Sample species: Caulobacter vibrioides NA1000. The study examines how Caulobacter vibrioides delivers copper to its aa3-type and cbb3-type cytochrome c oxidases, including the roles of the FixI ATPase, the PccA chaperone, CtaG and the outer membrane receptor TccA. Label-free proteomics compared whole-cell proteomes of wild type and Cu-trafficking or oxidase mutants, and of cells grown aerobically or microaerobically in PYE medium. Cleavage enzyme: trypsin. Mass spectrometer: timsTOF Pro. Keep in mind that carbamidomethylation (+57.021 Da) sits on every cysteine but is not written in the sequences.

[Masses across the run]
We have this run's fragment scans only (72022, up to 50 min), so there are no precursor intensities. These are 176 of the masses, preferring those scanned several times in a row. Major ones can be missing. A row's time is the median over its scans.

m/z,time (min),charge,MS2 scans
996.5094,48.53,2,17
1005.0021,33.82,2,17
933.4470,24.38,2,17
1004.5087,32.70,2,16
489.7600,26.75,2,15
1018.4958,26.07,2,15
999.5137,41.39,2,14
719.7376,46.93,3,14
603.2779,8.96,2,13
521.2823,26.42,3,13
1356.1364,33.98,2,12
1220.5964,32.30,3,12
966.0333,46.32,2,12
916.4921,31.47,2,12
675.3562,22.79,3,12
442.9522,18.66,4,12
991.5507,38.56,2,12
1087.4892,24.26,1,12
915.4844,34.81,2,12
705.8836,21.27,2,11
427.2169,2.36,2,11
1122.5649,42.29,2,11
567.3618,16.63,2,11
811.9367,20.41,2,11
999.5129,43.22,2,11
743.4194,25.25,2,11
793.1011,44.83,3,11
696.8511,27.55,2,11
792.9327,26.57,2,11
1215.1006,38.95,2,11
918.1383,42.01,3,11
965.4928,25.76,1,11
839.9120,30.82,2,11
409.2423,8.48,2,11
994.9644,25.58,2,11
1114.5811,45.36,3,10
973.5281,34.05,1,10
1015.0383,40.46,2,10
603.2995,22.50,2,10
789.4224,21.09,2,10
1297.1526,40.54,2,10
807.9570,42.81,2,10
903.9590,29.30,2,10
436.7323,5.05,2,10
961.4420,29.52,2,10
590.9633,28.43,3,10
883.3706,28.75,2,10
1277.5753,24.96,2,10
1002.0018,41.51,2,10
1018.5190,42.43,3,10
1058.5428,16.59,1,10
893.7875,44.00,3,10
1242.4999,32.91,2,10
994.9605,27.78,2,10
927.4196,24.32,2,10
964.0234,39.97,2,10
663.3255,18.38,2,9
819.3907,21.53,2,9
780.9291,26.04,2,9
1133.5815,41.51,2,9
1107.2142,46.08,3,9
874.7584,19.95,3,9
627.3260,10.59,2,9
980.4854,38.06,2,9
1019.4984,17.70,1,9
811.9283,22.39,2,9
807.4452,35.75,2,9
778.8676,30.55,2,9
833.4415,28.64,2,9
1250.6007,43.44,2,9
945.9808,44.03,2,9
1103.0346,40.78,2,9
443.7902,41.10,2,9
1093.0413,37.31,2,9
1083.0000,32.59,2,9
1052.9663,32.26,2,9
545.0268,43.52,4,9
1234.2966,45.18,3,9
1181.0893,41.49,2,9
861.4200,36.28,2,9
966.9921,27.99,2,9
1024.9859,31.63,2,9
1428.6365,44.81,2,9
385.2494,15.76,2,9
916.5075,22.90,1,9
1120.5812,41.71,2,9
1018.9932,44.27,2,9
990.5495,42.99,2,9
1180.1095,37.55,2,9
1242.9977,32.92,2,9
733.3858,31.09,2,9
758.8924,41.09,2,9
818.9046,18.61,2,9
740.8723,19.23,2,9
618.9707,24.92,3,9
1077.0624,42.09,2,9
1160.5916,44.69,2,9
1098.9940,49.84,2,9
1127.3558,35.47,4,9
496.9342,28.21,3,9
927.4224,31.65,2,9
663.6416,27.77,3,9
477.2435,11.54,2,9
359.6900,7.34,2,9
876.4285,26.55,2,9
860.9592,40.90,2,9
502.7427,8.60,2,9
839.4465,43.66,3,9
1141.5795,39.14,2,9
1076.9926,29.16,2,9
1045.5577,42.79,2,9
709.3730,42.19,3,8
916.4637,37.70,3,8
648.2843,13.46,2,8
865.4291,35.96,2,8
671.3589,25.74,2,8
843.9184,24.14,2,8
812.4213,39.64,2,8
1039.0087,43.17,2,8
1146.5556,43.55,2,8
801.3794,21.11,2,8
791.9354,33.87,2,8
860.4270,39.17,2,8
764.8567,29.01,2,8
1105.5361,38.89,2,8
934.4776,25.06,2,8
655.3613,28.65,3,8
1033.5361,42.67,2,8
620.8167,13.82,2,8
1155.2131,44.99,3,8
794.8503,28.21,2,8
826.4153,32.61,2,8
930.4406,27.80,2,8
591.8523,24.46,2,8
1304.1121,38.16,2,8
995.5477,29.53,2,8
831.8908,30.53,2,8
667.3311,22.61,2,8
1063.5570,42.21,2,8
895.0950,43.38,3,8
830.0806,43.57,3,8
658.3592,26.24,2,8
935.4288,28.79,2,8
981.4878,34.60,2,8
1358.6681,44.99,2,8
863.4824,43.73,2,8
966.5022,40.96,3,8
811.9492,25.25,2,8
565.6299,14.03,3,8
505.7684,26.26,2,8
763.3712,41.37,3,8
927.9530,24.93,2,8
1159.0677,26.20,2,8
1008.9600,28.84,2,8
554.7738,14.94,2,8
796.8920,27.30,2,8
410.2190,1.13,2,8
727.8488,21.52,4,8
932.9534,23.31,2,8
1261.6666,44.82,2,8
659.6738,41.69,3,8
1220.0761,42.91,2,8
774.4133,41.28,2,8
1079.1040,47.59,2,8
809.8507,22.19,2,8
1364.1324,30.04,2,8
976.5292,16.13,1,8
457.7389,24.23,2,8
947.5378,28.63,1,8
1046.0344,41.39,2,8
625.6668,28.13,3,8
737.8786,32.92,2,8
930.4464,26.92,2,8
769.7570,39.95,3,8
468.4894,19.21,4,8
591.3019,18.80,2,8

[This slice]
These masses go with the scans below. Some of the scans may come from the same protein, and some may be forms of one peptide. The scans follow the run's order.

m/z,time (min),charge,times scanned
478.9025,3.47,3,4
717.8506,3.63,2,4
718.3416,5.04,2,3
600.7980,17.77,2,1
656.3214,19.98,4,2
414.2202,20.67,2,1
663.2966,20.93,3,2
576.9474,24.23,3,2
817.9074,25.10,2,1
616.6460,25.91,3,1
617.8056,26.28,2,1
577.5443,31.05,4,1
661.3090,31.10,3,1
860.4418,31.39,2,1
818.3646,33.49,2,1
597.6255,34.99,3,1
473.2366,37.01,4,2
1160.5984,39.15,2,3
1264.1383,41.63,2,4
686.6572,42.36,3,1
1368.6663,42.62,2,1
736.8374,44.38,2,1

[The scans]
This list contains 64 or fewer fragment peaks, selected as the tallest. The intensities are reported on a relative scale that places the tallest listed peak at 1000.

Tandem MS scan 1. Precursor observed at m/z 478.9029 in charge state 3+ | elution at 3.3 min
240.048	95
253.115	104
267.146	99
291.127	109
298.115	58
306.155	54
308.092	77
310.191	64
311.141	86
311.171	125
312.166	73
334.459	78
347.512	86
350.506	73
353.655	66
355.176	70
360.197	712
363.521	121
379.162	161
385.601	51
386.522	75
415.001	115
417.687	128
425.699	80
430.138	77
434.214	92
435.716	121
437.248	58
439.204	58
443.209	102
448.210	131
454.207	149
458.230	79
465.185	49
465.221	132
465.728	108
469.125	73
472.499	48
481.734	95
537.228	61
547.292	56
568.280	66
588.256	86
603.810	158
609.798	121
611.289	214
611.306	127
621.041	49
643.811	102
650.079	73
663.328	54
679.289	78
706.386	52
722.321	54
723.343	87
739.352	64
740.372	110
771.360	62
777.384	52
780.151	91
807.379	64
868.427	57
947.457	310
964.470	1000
Assignment: GGNGGKPQQHNANR
Estimated probability: 90%
Peaks accounted for: 360.20 -> y3, 611.31 -> y5, 306.16 -> y5(2+), 739.35 -> y6, 434.21 -> y7(2+), 964.47 -> y8, 603.81 -> y11(2+), 568.28 -> b7, 722.32 -> y6-NH3, 425.70 -> y7-NH3(2+), 947.46 -> y8-NH3, 454.21 -> b6-NH3, 807.38 -> b9-NH3

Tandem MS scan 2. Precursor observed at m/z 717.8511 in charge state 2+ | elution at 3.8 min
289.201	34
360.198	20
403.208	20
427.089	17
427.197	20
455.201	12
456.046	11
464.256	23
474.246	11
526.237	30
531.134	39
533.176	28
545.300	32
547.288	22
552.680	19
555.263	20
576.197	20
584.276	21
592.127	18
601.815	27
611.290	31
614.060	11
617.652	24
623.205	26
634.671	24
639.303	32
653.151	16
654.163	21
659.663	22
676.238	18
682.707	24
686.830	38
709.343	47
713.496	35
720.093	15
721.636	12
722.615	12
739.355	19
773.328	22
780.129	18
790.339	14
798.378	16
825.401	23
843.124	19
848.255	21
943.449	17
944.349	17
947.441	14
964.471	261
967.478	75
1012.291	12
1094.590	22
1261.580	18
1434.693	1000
The same neutral mass as scan 1, in a different charge state. Shared peaks include scan 1's y3, y6 and y8.
Assignment: GGNGGKPQQHNANR
Estimated probability: 90%
Peaks accounted for: 360.20 -> y3, 474.25 -> y4, 611.29 -> y5, 739.36 -> y6, 964.47 -> y8, 947.44 -> y8-NH3, 943.45 -> b10-H2O, 709.34 -> prec-NH3(2+), 1434.69 -> prec

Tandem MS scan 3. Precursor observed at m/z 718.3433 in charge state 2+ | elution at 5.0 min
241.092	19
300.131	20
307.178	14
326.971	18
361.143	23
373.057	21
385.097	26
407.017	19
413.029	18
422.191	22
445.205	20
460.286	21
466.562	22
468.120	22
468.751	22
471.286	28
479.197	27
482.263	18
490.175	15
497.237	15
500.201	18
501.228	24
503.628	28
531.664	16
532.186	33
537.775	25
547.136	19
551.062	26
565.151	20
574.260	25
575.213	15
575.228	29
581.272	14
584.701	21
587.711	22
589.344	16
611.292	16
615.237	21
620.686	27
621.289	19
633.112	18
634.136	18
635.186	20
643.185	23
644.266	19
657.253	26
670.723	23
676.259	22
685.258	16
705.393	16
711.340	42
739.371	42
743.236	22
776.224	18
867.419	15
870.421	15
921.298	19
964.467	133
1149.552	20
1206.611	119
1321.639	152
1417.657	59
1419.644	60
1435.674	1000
Compared with scan 2, the neutral mass is about 0.98 Da heavier. Shared peaks include that scan's y5, y6 and y8.
Assignment: GGN(+0.98)GGKPQQHNANR
Estimated probability: 98%
Peaks accounted for: 611.29 -> y5, 739.37 -> y6, 867.42 -> y7, 964.47 -> y8, 1206.61 -> y11, 1321.64 -> y12, 574.26 -> b12(2+), 1435.67 -> prec

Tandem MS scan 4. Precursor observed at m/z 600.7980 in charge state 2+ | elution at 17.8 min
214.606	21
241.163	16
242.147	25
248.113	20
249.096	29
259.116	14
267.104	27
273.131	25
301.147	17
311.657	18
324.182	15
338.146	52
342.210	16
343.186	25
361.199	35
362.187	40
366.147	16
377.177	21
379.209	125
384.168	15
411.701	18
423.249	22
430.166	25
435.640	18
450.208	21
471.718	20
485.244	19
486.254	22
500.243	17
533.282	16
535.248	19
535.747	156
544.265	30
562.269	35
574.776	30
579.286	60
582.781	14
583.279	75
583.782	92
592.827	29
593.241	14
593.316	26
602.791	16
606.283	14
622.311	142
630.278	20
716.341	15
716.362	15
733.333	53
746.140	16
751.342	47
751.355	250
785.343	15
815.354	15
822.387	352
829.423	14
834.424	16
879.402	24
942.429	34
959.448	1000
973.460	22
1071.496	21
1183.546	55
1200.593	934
Assignment: LQHAEHYFR
Estimated probability: 99%
Peaks accounted for: 485.24 -> y3, 622.31 -> y4, 311.66 -> y4(2+), 751.36 -> y5, 822.39 -> y6, 411.70 -> y6(2+), 959.45 -> y7, 544.27 -> y8(2+), 242.15 -> b2, 379.21 -> b3, 579.29 -> b5, 716.34 -> b6, 879.40 -> b7, 733.33 -> y5-H2O, 942.43 -> y7-NH3, 471.72 -> y7-NH3(2+), 535.25 -> y8-H2O(2+), 535.75 -> y8-NH3(2+), 361.20 -> b3-H2O, 362.19 -> b3-NH3, 562.27 -> b5-NH3, 1200.59 -> prec, 338.15 -> int(HAE)

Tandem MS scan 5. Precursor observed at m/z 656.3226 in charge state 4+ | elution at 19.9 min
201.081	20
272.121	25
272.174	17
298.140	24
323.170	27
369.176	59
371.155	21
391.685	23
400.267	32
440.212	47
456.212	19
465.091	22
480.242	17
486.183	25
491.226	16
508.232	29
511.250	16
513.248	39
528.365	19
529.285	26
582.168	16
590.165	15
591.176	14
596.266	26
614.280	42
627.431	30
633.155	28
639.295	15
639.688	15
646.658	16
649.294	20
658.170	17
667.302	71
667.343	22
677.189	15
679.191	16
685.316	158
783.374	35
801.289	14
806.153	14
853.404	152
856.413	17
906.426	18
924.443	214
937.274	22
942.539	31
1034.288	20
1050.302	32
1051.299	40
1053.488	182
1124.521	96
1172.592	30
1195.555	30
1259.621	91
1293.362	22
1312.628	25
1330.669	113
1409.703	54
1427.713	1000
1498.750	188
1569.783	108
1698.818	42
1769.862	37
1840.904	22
Assignment: APEAASSAPAAEAAPASDDGEEVKKPR
Estimated probability: 95%
Peaks accounted for: 272.17 -> y2, 400.27 -> y3, 528.37 -> y4, 627.43 -> y5, 942.54 -> y8, 529.29 -> y9(2+), 1172.59 -> y10, 1259.62 -> y11, 1330.67 -> y12, 1427.71 -> y13, 1498.75 -> y14, 1569.78 -> y15, 1698.82 -> y16, 1769.86 -> y17, 1840.90 -> y18, 646.66 -> y19(3+), 298.14 -> b3, 369.18 -> b4, 440.21 -> b5, 614.28 -> b7, 685.32 -> b8, 853.40 -> b10, 924.44 -> b11, 1053.49 -> b12, 1124.52 -> b13, 1195.56 -> b14, 1409.70 -> y13-H2O, 596.27 -> b7-H2O, 667.30 -> b8-H2O, 906.43 -> b11-H2O, 371.16 -> int(PASD), 456.21 -> int(PEAAS), 486.18 -> int(PASDD), 511.25 -> int(PAAEAA)

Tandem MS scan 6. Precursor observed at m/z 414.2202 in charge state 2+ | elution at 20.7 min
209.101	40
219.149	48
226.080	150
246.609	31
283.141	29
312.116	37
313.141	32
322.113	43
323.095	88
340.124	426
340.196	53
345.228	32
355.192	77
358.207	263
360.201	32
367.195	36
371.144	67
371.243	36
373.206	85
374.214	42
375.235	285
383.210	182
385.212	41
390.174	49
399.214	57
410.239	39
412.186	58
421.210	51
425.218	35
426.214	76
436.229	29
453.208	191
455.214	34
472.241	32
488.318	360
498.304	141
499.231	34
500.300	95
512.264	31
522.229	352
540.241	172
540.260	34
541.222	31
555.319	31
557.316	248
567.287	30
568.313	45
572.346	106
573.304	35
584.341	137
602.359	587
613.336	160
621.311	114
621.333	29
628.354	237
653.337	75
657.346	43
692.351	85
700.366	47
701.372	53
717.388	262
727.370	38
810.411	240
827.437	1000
Assignment: no peptide assigned

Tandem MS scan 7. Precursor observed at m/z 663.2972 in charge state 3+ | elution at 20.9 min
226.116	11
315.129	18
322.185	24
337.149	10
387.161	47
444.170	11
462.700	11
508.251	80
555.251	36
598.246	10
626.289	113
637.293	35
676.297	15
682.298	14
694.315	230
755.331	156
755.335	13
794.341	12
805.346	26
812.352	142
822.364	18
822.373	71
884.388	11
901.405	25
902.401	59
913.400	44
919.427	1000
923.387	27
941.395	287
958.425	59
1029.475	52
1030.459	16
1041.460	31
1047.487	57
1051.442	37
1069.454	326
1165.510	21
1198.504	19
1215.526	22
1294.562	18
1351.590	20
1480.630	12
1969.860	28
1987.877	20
Assignment: DDRPAAEGEQPQGEGEFR
Estimated probability: 99%
Peaks accounted for: 322.19 -> y2, 226.12 -> y3(2+), 508.25 -> y4, 637.29 -> y5, 694.32 -> y6, 822.37 -> y7, 919.43 -> y8, 1047.49 -> y9, 387.16 -> b3, 555.25 -> b5, 626.29 -> b6, 755.33 -> b7, 812.35 -> b8, 941.40 -> b9, 1069.45 -> b10, 1294.56 -> b12, 1351.59 -> b13, 676.30 -> b13(2+), 1480.63 -> b14, 805.35 -> y7-NH3, 902.40 -> y8-NH3, 1029.48 -> y9-H2O, 1030.46 -> y9-NH3, 794.34 -> b8-H2O, 923.39 -> b9-H2O, 1051.44 -> b10-H2O, 913.40 -> a9, 1041.46 -> a10, 1987.88 -> prec, 315.13 -> int(GEQ), 444.17 -> int(EGEQ), 598.25 -> int(PQGEGE)

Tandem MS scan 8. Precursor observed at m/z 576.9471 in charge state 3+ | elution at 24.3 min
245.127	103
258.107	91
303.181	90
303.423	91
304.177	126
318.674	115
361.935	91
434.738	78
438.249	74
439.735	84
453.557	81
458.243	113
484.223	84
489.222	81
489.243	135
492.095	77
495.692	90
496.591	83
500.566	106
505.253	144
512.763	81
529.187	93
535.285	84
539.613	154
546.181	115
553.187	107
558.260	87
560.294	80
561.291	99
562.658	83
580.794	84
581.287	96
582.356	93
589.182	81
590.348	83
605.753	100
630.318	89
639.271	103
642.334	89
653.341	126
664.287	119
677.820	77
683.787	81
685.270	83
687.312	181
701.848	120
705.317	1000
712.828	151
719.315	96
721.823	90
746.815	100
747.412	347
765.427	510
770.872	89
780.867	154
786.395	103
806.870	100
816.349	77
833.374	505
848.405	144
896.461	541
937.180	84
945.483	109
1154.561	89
Assignment: VASAHVSLMQESADQR
Estimated probability: 90%
Peaks accounted for: 303.18 -> y2, 489.24 -> y4, 245.13 -> y4(2+), 705.32 -> y6, 833.37 -> y7, 765.43 -> b8, 896.46 -> b9, 512.76 -> b10(2+), 558.26 -> y5-H2O, 687.31 -> y6-H2O, 816.35 -> y7-NH3, 770.87 -> y14-H2O(2+), 806.87 -> y15-NH3(2+), 747.41 -> b8-H2O, 439.74 -> b9-H2O(2+), 258.11 -> int(QE)

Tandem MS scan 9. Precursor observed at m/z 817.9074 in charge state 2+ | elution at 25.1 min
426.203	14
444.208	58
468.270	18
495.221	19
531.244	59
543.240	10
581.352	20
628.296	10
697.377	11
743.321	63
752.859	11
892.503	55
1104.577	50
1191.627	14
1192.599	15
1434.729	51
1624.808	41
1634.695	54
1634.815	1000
Assignment: AEDKSPDPVDIHVGR
Estimated probability: 99%
Peaks accounted for: 468.27 -> y4, 581.35 -> y5, 892.50 -> y8, 1104.58 -> y10, 1191.63 -> y11, 1434.73 -> y13, 444.21 -> b4, 531.24 -> b5, 628.30 -> b6, 743.32 -> b7, 426.20 -> b4-H2O, 1634.82 -> prec

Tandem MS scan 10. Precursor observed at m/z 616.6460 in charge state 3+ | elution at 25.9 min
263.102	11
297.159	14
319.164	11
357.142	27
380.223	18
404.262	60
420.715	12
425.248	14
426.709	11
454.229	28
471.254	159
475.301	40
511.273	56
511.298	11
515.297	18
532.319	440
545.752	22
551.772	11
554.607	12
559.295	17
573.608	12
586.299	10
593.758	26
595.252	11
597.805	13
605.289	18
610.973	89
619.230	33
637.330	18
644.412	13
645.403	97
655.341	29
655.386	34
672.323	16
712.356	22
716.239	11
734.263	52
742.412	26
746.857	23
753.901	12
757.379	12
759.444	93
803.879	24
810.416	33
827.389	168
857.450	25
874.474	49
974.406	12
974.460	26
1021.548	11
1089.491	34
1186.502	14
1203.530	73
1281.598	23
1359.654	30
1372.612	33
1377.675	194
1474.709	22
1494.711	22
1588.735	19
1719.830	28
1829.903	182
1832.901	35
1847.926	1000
Assignment: KLNDPSGDFDNLGATKR
Estimated probability: 99%
Peaks accounted for: 404.26 -> y3, 475.30 -> y4, 532.32 -> y5, 645.40 -> y6, 759.44 -> y7, 380.22 -> y7(2+), 874.47 -> y8, 1021.55 -> y9, 511.27 -> y9(2+), 1377.68 -> y13, 746.86 -> y14(2+), 803.88 -> y15(2+), 1719.83 -> y16, 471.25 -> b4, 655.34 -> b6, 712.36 -> b7, 827.39 -> b8, 974.46 -> b9, 1089.49 -> b10, 1203.53 -> b11, 515.30 -> y5-NH3, 742.41 -> y7-NH3, 857.45 -> y8-NH3, 1359.65 -> y13-H2O, 1474.71 -> y14-H2O, 1588.74 -> y15-H2O, 454.23 -> b4-NH3, 637.33 -> b6-H2O, 319.16 -> b6-H2O(2+), 1186.50 -> b11-NH3, 593.76 -> b11-NH3(2+), 610.97 -> prec-NH3(3+), 1847.93 -> prec, 263.10 -> int(DF), 357.14 -> int(DPSG)

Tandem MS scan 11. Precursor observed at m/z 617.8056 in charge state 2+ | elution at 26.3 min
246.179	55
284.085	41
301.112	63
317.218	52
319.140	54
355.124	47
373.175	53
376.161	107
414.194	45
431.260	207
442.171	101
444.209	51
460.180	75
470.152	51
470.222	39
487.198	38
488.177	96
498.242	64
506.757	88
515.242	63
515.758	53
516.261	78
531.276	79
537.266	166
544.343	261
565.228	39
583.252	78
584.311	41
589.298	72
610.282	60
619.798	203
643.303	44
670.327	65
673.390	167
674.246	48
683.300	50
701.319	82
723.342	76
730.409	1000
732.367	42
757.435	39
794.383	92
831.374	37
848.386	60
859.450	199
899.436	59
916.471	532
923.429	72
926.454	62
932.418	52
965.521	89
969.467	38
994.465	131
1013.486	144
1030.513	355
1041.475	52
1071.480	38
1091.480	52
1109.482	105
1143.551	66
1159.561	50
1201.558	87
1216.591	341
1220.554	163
Assignment: GFNGEGEINAVK
Estimated probability: 99%
Peaks accounted for: 246.18 -> y2, 317.22 -> y3, 431.26 -> y4, 544.34 -> y5, 673.39 -> y6, 730.41 -> y7, 859.45 -> y8, 916.47 -> y9, 1030.51 -> y10, 515.76 -> y10(2+), 589.30 -> y11(2+), 319.14 -> b3, 376.16 -> b4, 1013.49 -> y10-NH3, 506.76 -> y10-H2O(2+), 488.18 -> b5-NH3, 674.25 -> b7-NH3, 1071.48 -> b11-NH3, 301.11 -> int(NGE), 414.19 -> int(GEIN)

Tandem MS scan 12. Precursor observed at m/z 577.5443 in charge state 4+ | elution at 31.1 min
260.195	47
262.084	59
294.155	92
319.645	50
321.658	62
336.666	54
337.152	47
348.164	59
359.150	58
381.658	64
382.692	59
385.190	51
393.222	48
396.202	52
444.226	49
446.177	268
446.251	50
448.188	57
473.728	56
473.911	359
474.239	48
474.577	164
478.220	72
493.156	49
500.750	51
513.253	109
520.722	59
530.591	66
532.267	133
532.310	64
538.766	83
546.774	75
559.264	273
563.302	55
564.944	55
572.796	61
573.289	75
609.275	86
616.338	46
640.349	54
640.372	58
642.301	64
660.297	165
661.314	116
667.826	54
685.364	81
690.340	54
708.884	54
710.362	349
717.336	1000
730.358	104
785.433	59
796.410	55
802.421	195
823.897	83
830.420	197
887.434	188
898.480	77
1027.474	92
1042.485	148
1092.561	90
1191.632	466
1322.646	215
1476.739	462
Assignment: none found
Seems to contain ions of: RCELTGIGPMVGHNVSHSNIK (4+, m/z 577.29): 260.20 -> y2, 559.26 -> b4, 685.36 -> y6, 717.34 -> b6, 830.42 -> b7, 887.43 -> b8, 898.48 -> y8, 1092.56 -> y10, 1476.74 -> y14

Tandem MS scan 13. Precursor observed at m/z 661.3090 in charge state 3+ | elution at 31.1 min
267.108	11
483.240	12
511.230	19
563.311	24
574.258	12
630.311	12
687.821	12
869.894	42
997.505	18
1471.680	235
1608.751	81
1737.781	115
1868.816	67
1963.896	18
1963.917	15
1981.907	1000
Assignment: LMEHPDFDRYDLSSTR
Estimated probability: 99%
Peaks accounted for: 563.31 -> y5, 997.51 -> y8, 630.31 -> y10(2+), 687.82 -> y11(2+), 1471.68 -> y12, 1608.75 -> y13, 1737.78 -> y14, 1868.82 -> y15, 511.23 -> b4, 483.24 -> a4, 1981.91 -> prec

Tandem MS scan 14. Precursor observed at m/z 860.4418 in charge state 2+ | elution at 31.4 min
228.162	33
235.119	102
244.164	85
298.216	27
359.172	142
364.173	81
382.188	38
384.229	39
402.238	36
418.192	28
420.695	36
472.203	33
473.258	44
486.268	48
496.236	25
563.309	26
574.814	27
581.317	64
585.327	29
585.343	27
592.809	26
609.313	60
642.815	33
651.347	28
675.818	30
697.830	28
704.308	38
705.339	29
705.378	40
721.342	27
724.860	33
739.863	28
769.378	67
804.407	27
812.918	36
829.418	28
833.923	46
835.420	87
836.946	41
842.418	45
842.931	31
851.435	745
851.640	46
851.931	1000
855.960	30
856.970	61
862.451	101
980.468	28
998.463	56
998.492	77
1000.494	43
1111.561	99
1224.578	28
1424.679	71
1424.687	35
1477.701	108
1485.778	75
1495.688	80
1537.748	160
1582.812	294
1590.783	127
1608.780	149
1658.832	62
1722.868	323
Assignment: HPFNIIYSSGTTGTPK
Estimated probability: 99%
Peaks accounted for: 244.16 -> y2, 402.24 -> y4, 835.42 -> y9, 998.49 -> y10, 1111.56 -> y11, 1485.78 -> y14, 1582.81 -> y15, 235.12 -> b2, 382.19 -> b3, 496.24 -> b4, 609.31 -> b5, 384.23 -> y4-H2O, 980.47 -> y10-H2O, 364.17 -> b3-H2O, 705.38 -> b6-NH3, 581.32 -> a5, 851.44 -> prec-H2O(2+), 851.93 -> prec-NH3(2+), 359.17 -> int(PFN), 585.34 -> int(PFNII)

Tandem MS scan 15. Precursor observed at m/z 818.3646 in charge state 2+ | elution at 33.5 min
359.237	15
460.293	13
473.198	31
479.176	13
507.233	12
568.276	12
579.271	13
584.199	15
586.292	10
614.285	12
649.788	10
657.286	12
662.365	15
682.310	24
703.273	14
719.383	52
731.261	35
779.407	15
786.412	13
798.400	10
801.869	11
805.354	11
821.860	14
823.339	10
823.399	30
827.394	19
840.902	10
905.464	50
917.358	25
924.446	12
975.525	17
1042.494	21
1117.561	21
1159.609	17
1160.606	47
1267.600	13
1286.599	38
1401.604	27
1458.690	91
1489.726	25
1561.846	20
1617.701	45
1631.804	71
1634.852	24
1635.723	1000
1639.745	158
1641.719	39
Assignment: YADEDHWGAMTALR
Estimated probability: 90%
Peaks accounted for: 359.24 -> y3, 460.29 -> y4, 662.37 -> y6, 719.38 -> y7, 905.46 -> y8, 579.27 -> y10(2+), 1286.60 -> y11, 1401.60 -> y12, 479.18 -> b4, 731.26 -> b6, 917.36 -> b7, 1635.72 -> prec

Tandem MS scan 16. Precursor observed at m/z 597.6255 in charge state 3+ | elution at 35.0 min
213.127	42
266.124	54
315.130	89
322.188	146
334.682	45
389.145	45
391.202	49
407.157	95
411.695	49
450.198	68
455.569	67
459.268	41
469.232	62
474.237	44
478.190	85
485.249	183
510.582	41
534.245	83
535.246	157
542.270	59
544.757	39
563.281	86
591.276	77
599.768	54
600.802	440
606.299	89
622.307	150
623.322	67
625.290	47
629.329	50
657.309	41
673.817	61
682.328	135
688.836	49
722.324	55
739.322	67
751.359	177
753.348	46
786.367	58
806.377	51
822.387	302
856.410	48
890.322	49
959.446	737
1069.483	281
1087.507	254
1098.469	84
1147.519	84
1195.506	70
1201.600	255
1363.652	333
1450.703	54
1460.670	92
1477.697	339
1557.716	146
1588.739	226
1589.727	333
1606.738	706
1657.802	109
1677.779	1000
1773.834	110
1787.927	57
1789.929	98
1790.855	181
Compared with scan 4, this peptide measures about 590.27 Da heavier. The peaks in common include scan 4's y3, y4, y5, y6, y6(2+) and y7.
Assignment: LAENYLQHAEHYFR
Estimated probability: 99%
Peaks accounted for: 322.19 -> y2, 485.25 -> y3, 622.31 -> y4, 751.36 -> y5, 822.39 -> y6, 411.70 -> y6(2+), 959.45 -> y7, 1087.51 -> y8, 600.80 -> y9(2+), 1363.65 -> y10, 682.33 -> y10(2+), 1477.70 -> y11, 1606.74 -> y12, 1677.78 -> y13, 591.28 -> b5, 535.25 -> y8-H2O(2+), 673.82 -> y10-NH3(2+), 1460.67 -> y11-NH3, 1588.74 -> y12-H2O, 563.28 -> a5, 1790.86 -> prec, 266.12 -> int(QH), 315.13 -> int(AEN), 389.15 -> int(ENY-H2O), 407.16 -> int(ENY), 478.19 -> int(AENY), 542.27 -> int(YLQH)

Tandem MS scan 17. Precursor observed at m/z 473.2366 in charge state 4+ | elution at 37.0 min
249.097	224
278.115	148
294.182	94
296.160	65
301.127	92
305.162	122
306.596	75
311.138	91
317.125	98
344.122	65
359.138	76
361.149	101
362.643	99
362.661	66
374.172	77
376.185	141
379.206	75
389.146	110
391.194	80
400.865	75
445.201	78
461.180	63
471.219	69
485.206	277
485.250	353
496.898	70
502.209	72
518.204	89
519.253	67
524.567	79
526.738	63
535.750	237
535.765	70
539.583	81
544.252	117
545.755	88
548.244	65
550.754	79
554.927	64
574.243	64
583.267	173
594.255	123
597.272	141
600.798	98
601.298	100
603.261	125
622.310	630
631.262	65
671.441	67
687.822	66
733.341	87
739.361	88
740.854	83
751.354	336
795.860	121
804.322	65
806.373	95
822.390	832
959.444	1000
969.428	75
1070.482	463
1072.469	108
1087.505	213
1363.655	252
Relative to scan 16, the neutral mass is about 99.06 Da heavier. Shared peaks include that scan's y3, y4, y5, y6, y7, y8, y9(2+) and y10.
Assignment: VLAENYLQHAEHYFR
Estimated probability: 99%
Peaks accounted for: 485.25 -> y3, 622.31 -> y4, 751.35 -> y5, 376.19 -> y5(2+), 822.39 -> y6, 959.44 -> y7, 1087.51 -> y8, 544.25 -> y8(2+), 600.80 -> y9(2+), 400.87 -> y9(3+), 1363.66 -> y10, 739.36 -> y11(2+), 305.16 -> y2-NH3, 733.34 -> y5-H2O, 471.22 -> y7-H2O(2+), 1070.48 -> y8-NH3, 535.75 -> y8-NH3(2+), 278.12 -> int(NY), 301.13 -> int(HY), 311.14 -> int(YF), 379.21 -> int(LQH), 391.19 -> int(NYL), 519.25 -> int(NYLQ), 601.30 -> y9(2+) iso1

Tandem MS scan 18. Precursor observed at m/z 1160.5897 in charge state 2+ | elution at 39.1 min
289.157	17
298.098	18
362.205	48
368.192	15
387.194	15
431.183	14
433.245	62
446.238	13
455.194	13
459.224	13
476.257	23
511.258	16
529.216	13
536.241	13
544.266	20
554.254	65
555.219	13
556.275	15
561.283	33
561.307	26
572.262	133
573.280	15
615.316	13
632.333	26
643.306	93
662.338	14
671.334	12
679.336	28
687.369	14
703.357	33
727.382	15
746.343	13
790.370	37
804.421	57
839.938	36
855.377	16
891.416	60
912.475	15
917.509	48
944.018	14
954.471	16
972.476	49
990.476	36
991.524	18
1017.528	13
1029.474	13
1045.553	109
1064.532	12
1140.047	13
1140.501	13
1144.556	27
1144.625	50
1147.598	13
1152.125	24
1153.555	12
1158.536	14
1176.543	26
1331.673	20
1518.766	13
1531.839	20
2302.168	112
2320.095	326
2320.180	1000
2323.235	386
Assignment: ASQEGVAFTVGEVQITAAGAAGSAK
Estimated probability: 99%
Peaks accounted for: 362.21 -> y4, 433.25 -> y5, 561.31 -> y7, 632.33 -> y8, 804.42 -> y10, 917.51 -> y11, 1045.55 -> y12, 1144.63 -> y13, 1017.53 -> y22(2+), 572.26 -> b6, 643.31 -> b7, 790.37 -> b8, 891.42 -> b9, 990.48 -> b10, 1176.54 -> b12, 544.27 -> y7-NH3, 615.32 -> y8-NH3, 944.02 -> y21-H2O(2+), 455.19 -> b5-H2O, 554.25 -> b6-H2O, 972.48 -> b10-H2O, 1158.54 -> b12-H2O, 2320.18 -> prec

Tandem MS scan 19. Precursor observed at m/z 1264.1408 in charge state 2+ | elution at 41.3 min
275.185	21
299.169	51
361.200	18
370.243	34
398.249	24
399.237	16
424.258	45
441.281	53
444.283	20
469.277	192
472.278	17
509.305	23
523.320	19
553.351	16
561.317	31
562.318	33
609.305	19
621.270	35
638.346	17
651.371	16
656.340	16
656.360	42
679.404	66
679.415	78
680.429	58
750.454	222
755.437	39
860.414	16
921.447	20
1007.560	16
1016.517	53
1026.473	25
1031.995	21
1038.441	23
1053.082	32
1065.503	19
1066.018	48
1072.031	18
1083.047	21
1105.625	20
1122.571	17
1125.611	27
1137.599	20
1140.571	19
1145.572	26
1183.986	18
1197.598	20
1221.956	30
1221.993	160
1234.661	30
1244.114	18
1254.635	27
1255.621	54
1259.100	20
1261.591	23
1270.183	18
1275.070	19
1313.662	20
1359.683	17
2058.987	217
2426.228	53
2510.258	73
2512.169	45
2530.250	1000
Assignment: AGVAVAPIAPSSTPESIAGMVADCGAK
Estimated probability: 60%
Peaks accounted for: 621.27 -> y6, 2058.99 -> y21, 1065.50 -> y22(2+), 299.17 -> b4, 469.28 -> b6, 679.42 -> b8, 750.45 -> b9, 441.28 -> a6, 1255.62 -> prec-NH3(2+)

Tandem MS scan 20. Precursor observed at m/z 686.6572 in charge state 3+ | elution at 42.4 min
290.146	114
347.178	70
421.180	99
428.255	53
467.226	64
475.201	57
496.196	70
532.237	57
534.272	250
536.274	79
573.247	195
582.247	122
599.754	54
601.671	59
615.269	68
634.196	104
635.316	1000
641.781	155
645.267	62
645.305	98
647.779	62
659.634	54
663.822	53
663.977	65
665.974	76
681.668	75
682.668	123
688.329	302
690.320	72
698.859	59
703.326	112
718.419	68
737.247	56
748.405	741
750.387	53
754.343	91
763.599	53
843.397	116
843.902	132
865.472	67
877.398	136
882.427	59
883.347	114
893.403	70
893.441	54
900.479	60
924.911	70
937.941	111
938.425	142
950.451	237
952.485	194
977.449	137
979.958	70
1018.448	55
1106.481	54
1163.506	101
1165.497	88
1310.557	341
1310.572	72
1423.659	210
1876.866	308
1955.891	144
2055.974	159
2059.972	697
Assignment: TGDVGRFDEEGFLTLMDR
Estimated probability: 99%
Peaks accounted for: 290.15 -> y2, 421.18 -> y3, 534.27 -> y4, 635.32 -> y5, 748.41 -> y6, 952.49 -> y8, 843.40 -> y14(2+), 950.45 -> y16(2+), 977.45 -> b9, 1106.48 -> b10, 1163.51 -> b11, 582.25 -> b11(2+), 1310.56 -> b12, 1423.66 -> b13, 573.25 -> b11-H2O(2+), 703.33 -> b13-H2O(2+), 754.34 -> b14-NH3(2+), 843.90 -> y14(2+) iso1

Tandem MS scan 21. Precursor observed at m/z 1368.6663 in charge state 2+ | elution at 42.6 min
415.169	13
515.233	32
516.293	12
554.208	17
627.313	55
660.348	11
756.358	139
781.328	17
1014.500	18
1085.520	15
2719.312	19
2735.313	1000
Assignment: DPMAVIEPEASPLTAEAPAGEGSPMLR
Estimated probability: 90%
Peaks accounted for: 516.29 -> y4, 660.35 -> y6, 1014.50 -> y10, 415.17 -> b4, 627.31 -> b6, 756.36 -> b7

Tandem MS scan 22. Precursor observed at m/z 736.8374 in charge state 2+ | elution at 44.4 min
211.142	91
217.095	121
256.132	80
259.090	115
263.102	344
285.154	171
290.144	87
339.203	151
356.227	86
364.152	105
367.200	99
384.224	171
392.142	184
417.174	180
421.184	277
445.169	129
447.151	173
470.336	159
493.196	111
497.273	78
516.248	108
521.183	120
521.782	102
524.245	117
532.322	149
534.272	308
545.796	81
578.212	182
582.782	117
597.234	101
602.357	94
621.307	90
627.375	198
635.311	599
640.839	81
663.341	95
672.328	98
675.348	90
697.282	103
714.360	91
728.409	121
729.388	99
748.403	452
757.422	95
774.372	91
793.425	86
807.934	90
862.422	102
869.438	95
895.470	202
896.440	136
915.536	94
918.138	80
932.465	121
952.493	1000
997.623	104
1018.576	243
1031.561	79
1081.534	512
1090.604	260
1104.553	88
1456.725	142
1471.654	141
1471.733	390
Relative to scan 20, this peptide measures about 585.29 Da lighter. Recurring here: that scan's y2, y3, y4, y5, y6 and y8. Shifted by that mass: scan 20's b10 to 521.18 (b4 here), b11 to 578.21 (b5 here).
Assignment: FDEEGFLTLMDR
Estimated probability: 99%
Peaks accounted for: 290.14 -> y2, 421.18 -> y3, 534.27 -> y4, 635.31 -> y5, 748.40 -> y6, 895.47 -> y7, 952.49 -> y8, 1081.53 -> y9, 263.10 -> b2, 392.14 -> b3, 521.18 -> b4, 578.21 -> b5, 364.15 -> a3, 493.20 -> a4, 259.09 -> int(EE)

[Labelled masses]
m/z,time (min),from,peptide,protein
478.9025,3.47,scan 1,GGNGGKPQQHNANR,DUF4167 domain-containing protein (A0A0H3C6N5)
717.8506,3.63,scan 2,GGNGGKPQQHNANR,DUF4167 domain-containing protein (A0A0H3C6N5)
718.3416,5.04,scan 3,GGN(+0.98)GGKPQQHNANR,DUF4167 domain-containing protein (A0A0H3C6N5)
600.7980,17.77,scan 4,LQHAEHYFR,DUF4167 domain-containing protein (A0A0H3C6N5)
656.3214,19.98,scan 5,APEAASSAPAAEAAPASDDGEEVKKPR,DUF4167 domain-containing protein (A0A0H3C6N5)
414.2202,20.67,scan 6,no label,-
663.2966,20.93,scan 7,DDRPAAEGEQPQGEGEFR,DUF4167 domain-containing protein (A0A0H3C6N5)
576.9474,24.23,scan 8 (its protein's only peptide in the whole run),VASAHVSLMQESADQR,Oxalurate catabolism protein HpxZ (A0A0H3CB92) (rests on one peptide)
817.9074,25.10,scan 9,AEDKSPDPVDIHVGR,HipB-family transcriptional regulator (A0A0H3CBD7)
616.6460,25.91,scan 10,KLNDPSGDFDNLGATKR,TonB-dependent receptor (A0A0H3C8C8)
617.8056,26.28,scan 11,GFNGEGEINAVK,TonB-dependent receptor (A0A0H3C8C8)
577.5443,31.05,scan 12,no label,-
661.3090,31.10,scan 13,LMEHPDFDRYDLSSTR,Long-chain-fatty-acid--CoA ligase (A0A0H3CCX6)
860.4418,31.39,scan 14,HPFNIIYSSGTTGTPK,Long-chain-fatty-acid--CoA ligase (A0A0H3CCX6)
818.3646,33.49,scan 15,YADEDHWGAMTALR,TonB-dependent receptor (A0A0H3C8C8)
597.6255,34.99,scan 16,LAENYLQHAEHYFR,DUF4167 domain-containing protein (A0A0H3C6N5)
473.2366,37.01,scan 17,VLAENYLQHAEHYFR,DUF4167 domain-containing protein (A0A0H3C6N5)
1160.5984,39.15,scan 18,ASQEGVAFTVGEVQITAAGAAGSAK,TonB-dependent receptor (A0A0H3C8C8)
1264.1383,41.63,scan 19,AGVAVAPIAPSSTPESIAGMVADCGAK (uncertain),"Long-chain-fatty-acid--CoA ligase (A0A0H3CCX6), if the peptide is right"
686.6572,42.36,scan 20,TGDVGRFDEEGFLTLMDR,Long-chain-fatty-acid--CoA ligase (A0A0H3CCX6)
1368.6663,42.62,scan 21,DPMAVIEPEASPLTAEAPAGEGSPMLR,DUF4167 domain-containing protein (A0A0H3C6N5)
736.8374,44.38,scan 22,FDEEGFLTLMDR,Long-chain-fatty-acid--CoA ligase (A0A0H3CCX6)

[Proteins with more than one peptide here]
- Scans 1, 2, 3, 4, 5, 7, 16, 17 and 21: 7 peptides of DUF4167 domain-containing protein (CCNA_00920, A0A0H3C6N5). These scans cover residues 17-30, 67-81, 235-252, 275-301 and 321-347 of its 370 residues.
- Scans 10, 11, 15 and 18: 4 peptides of TonB-dependent receptor (CCNA_01859, A0A0H3C8C8). These scans cover residues 30-54, 104-115, 325-338 and 515-531 of its 677 residues.
- Scans 13, 14, 20 and 22: 4 peptides of Long-chain-fatty-acid--CoA ligase (CCNA_03292, A0A0H3CCX6). These scans cover residues 165-180, 265-280 and 393-410 of its 517 residues. Scan 19 may belong here too.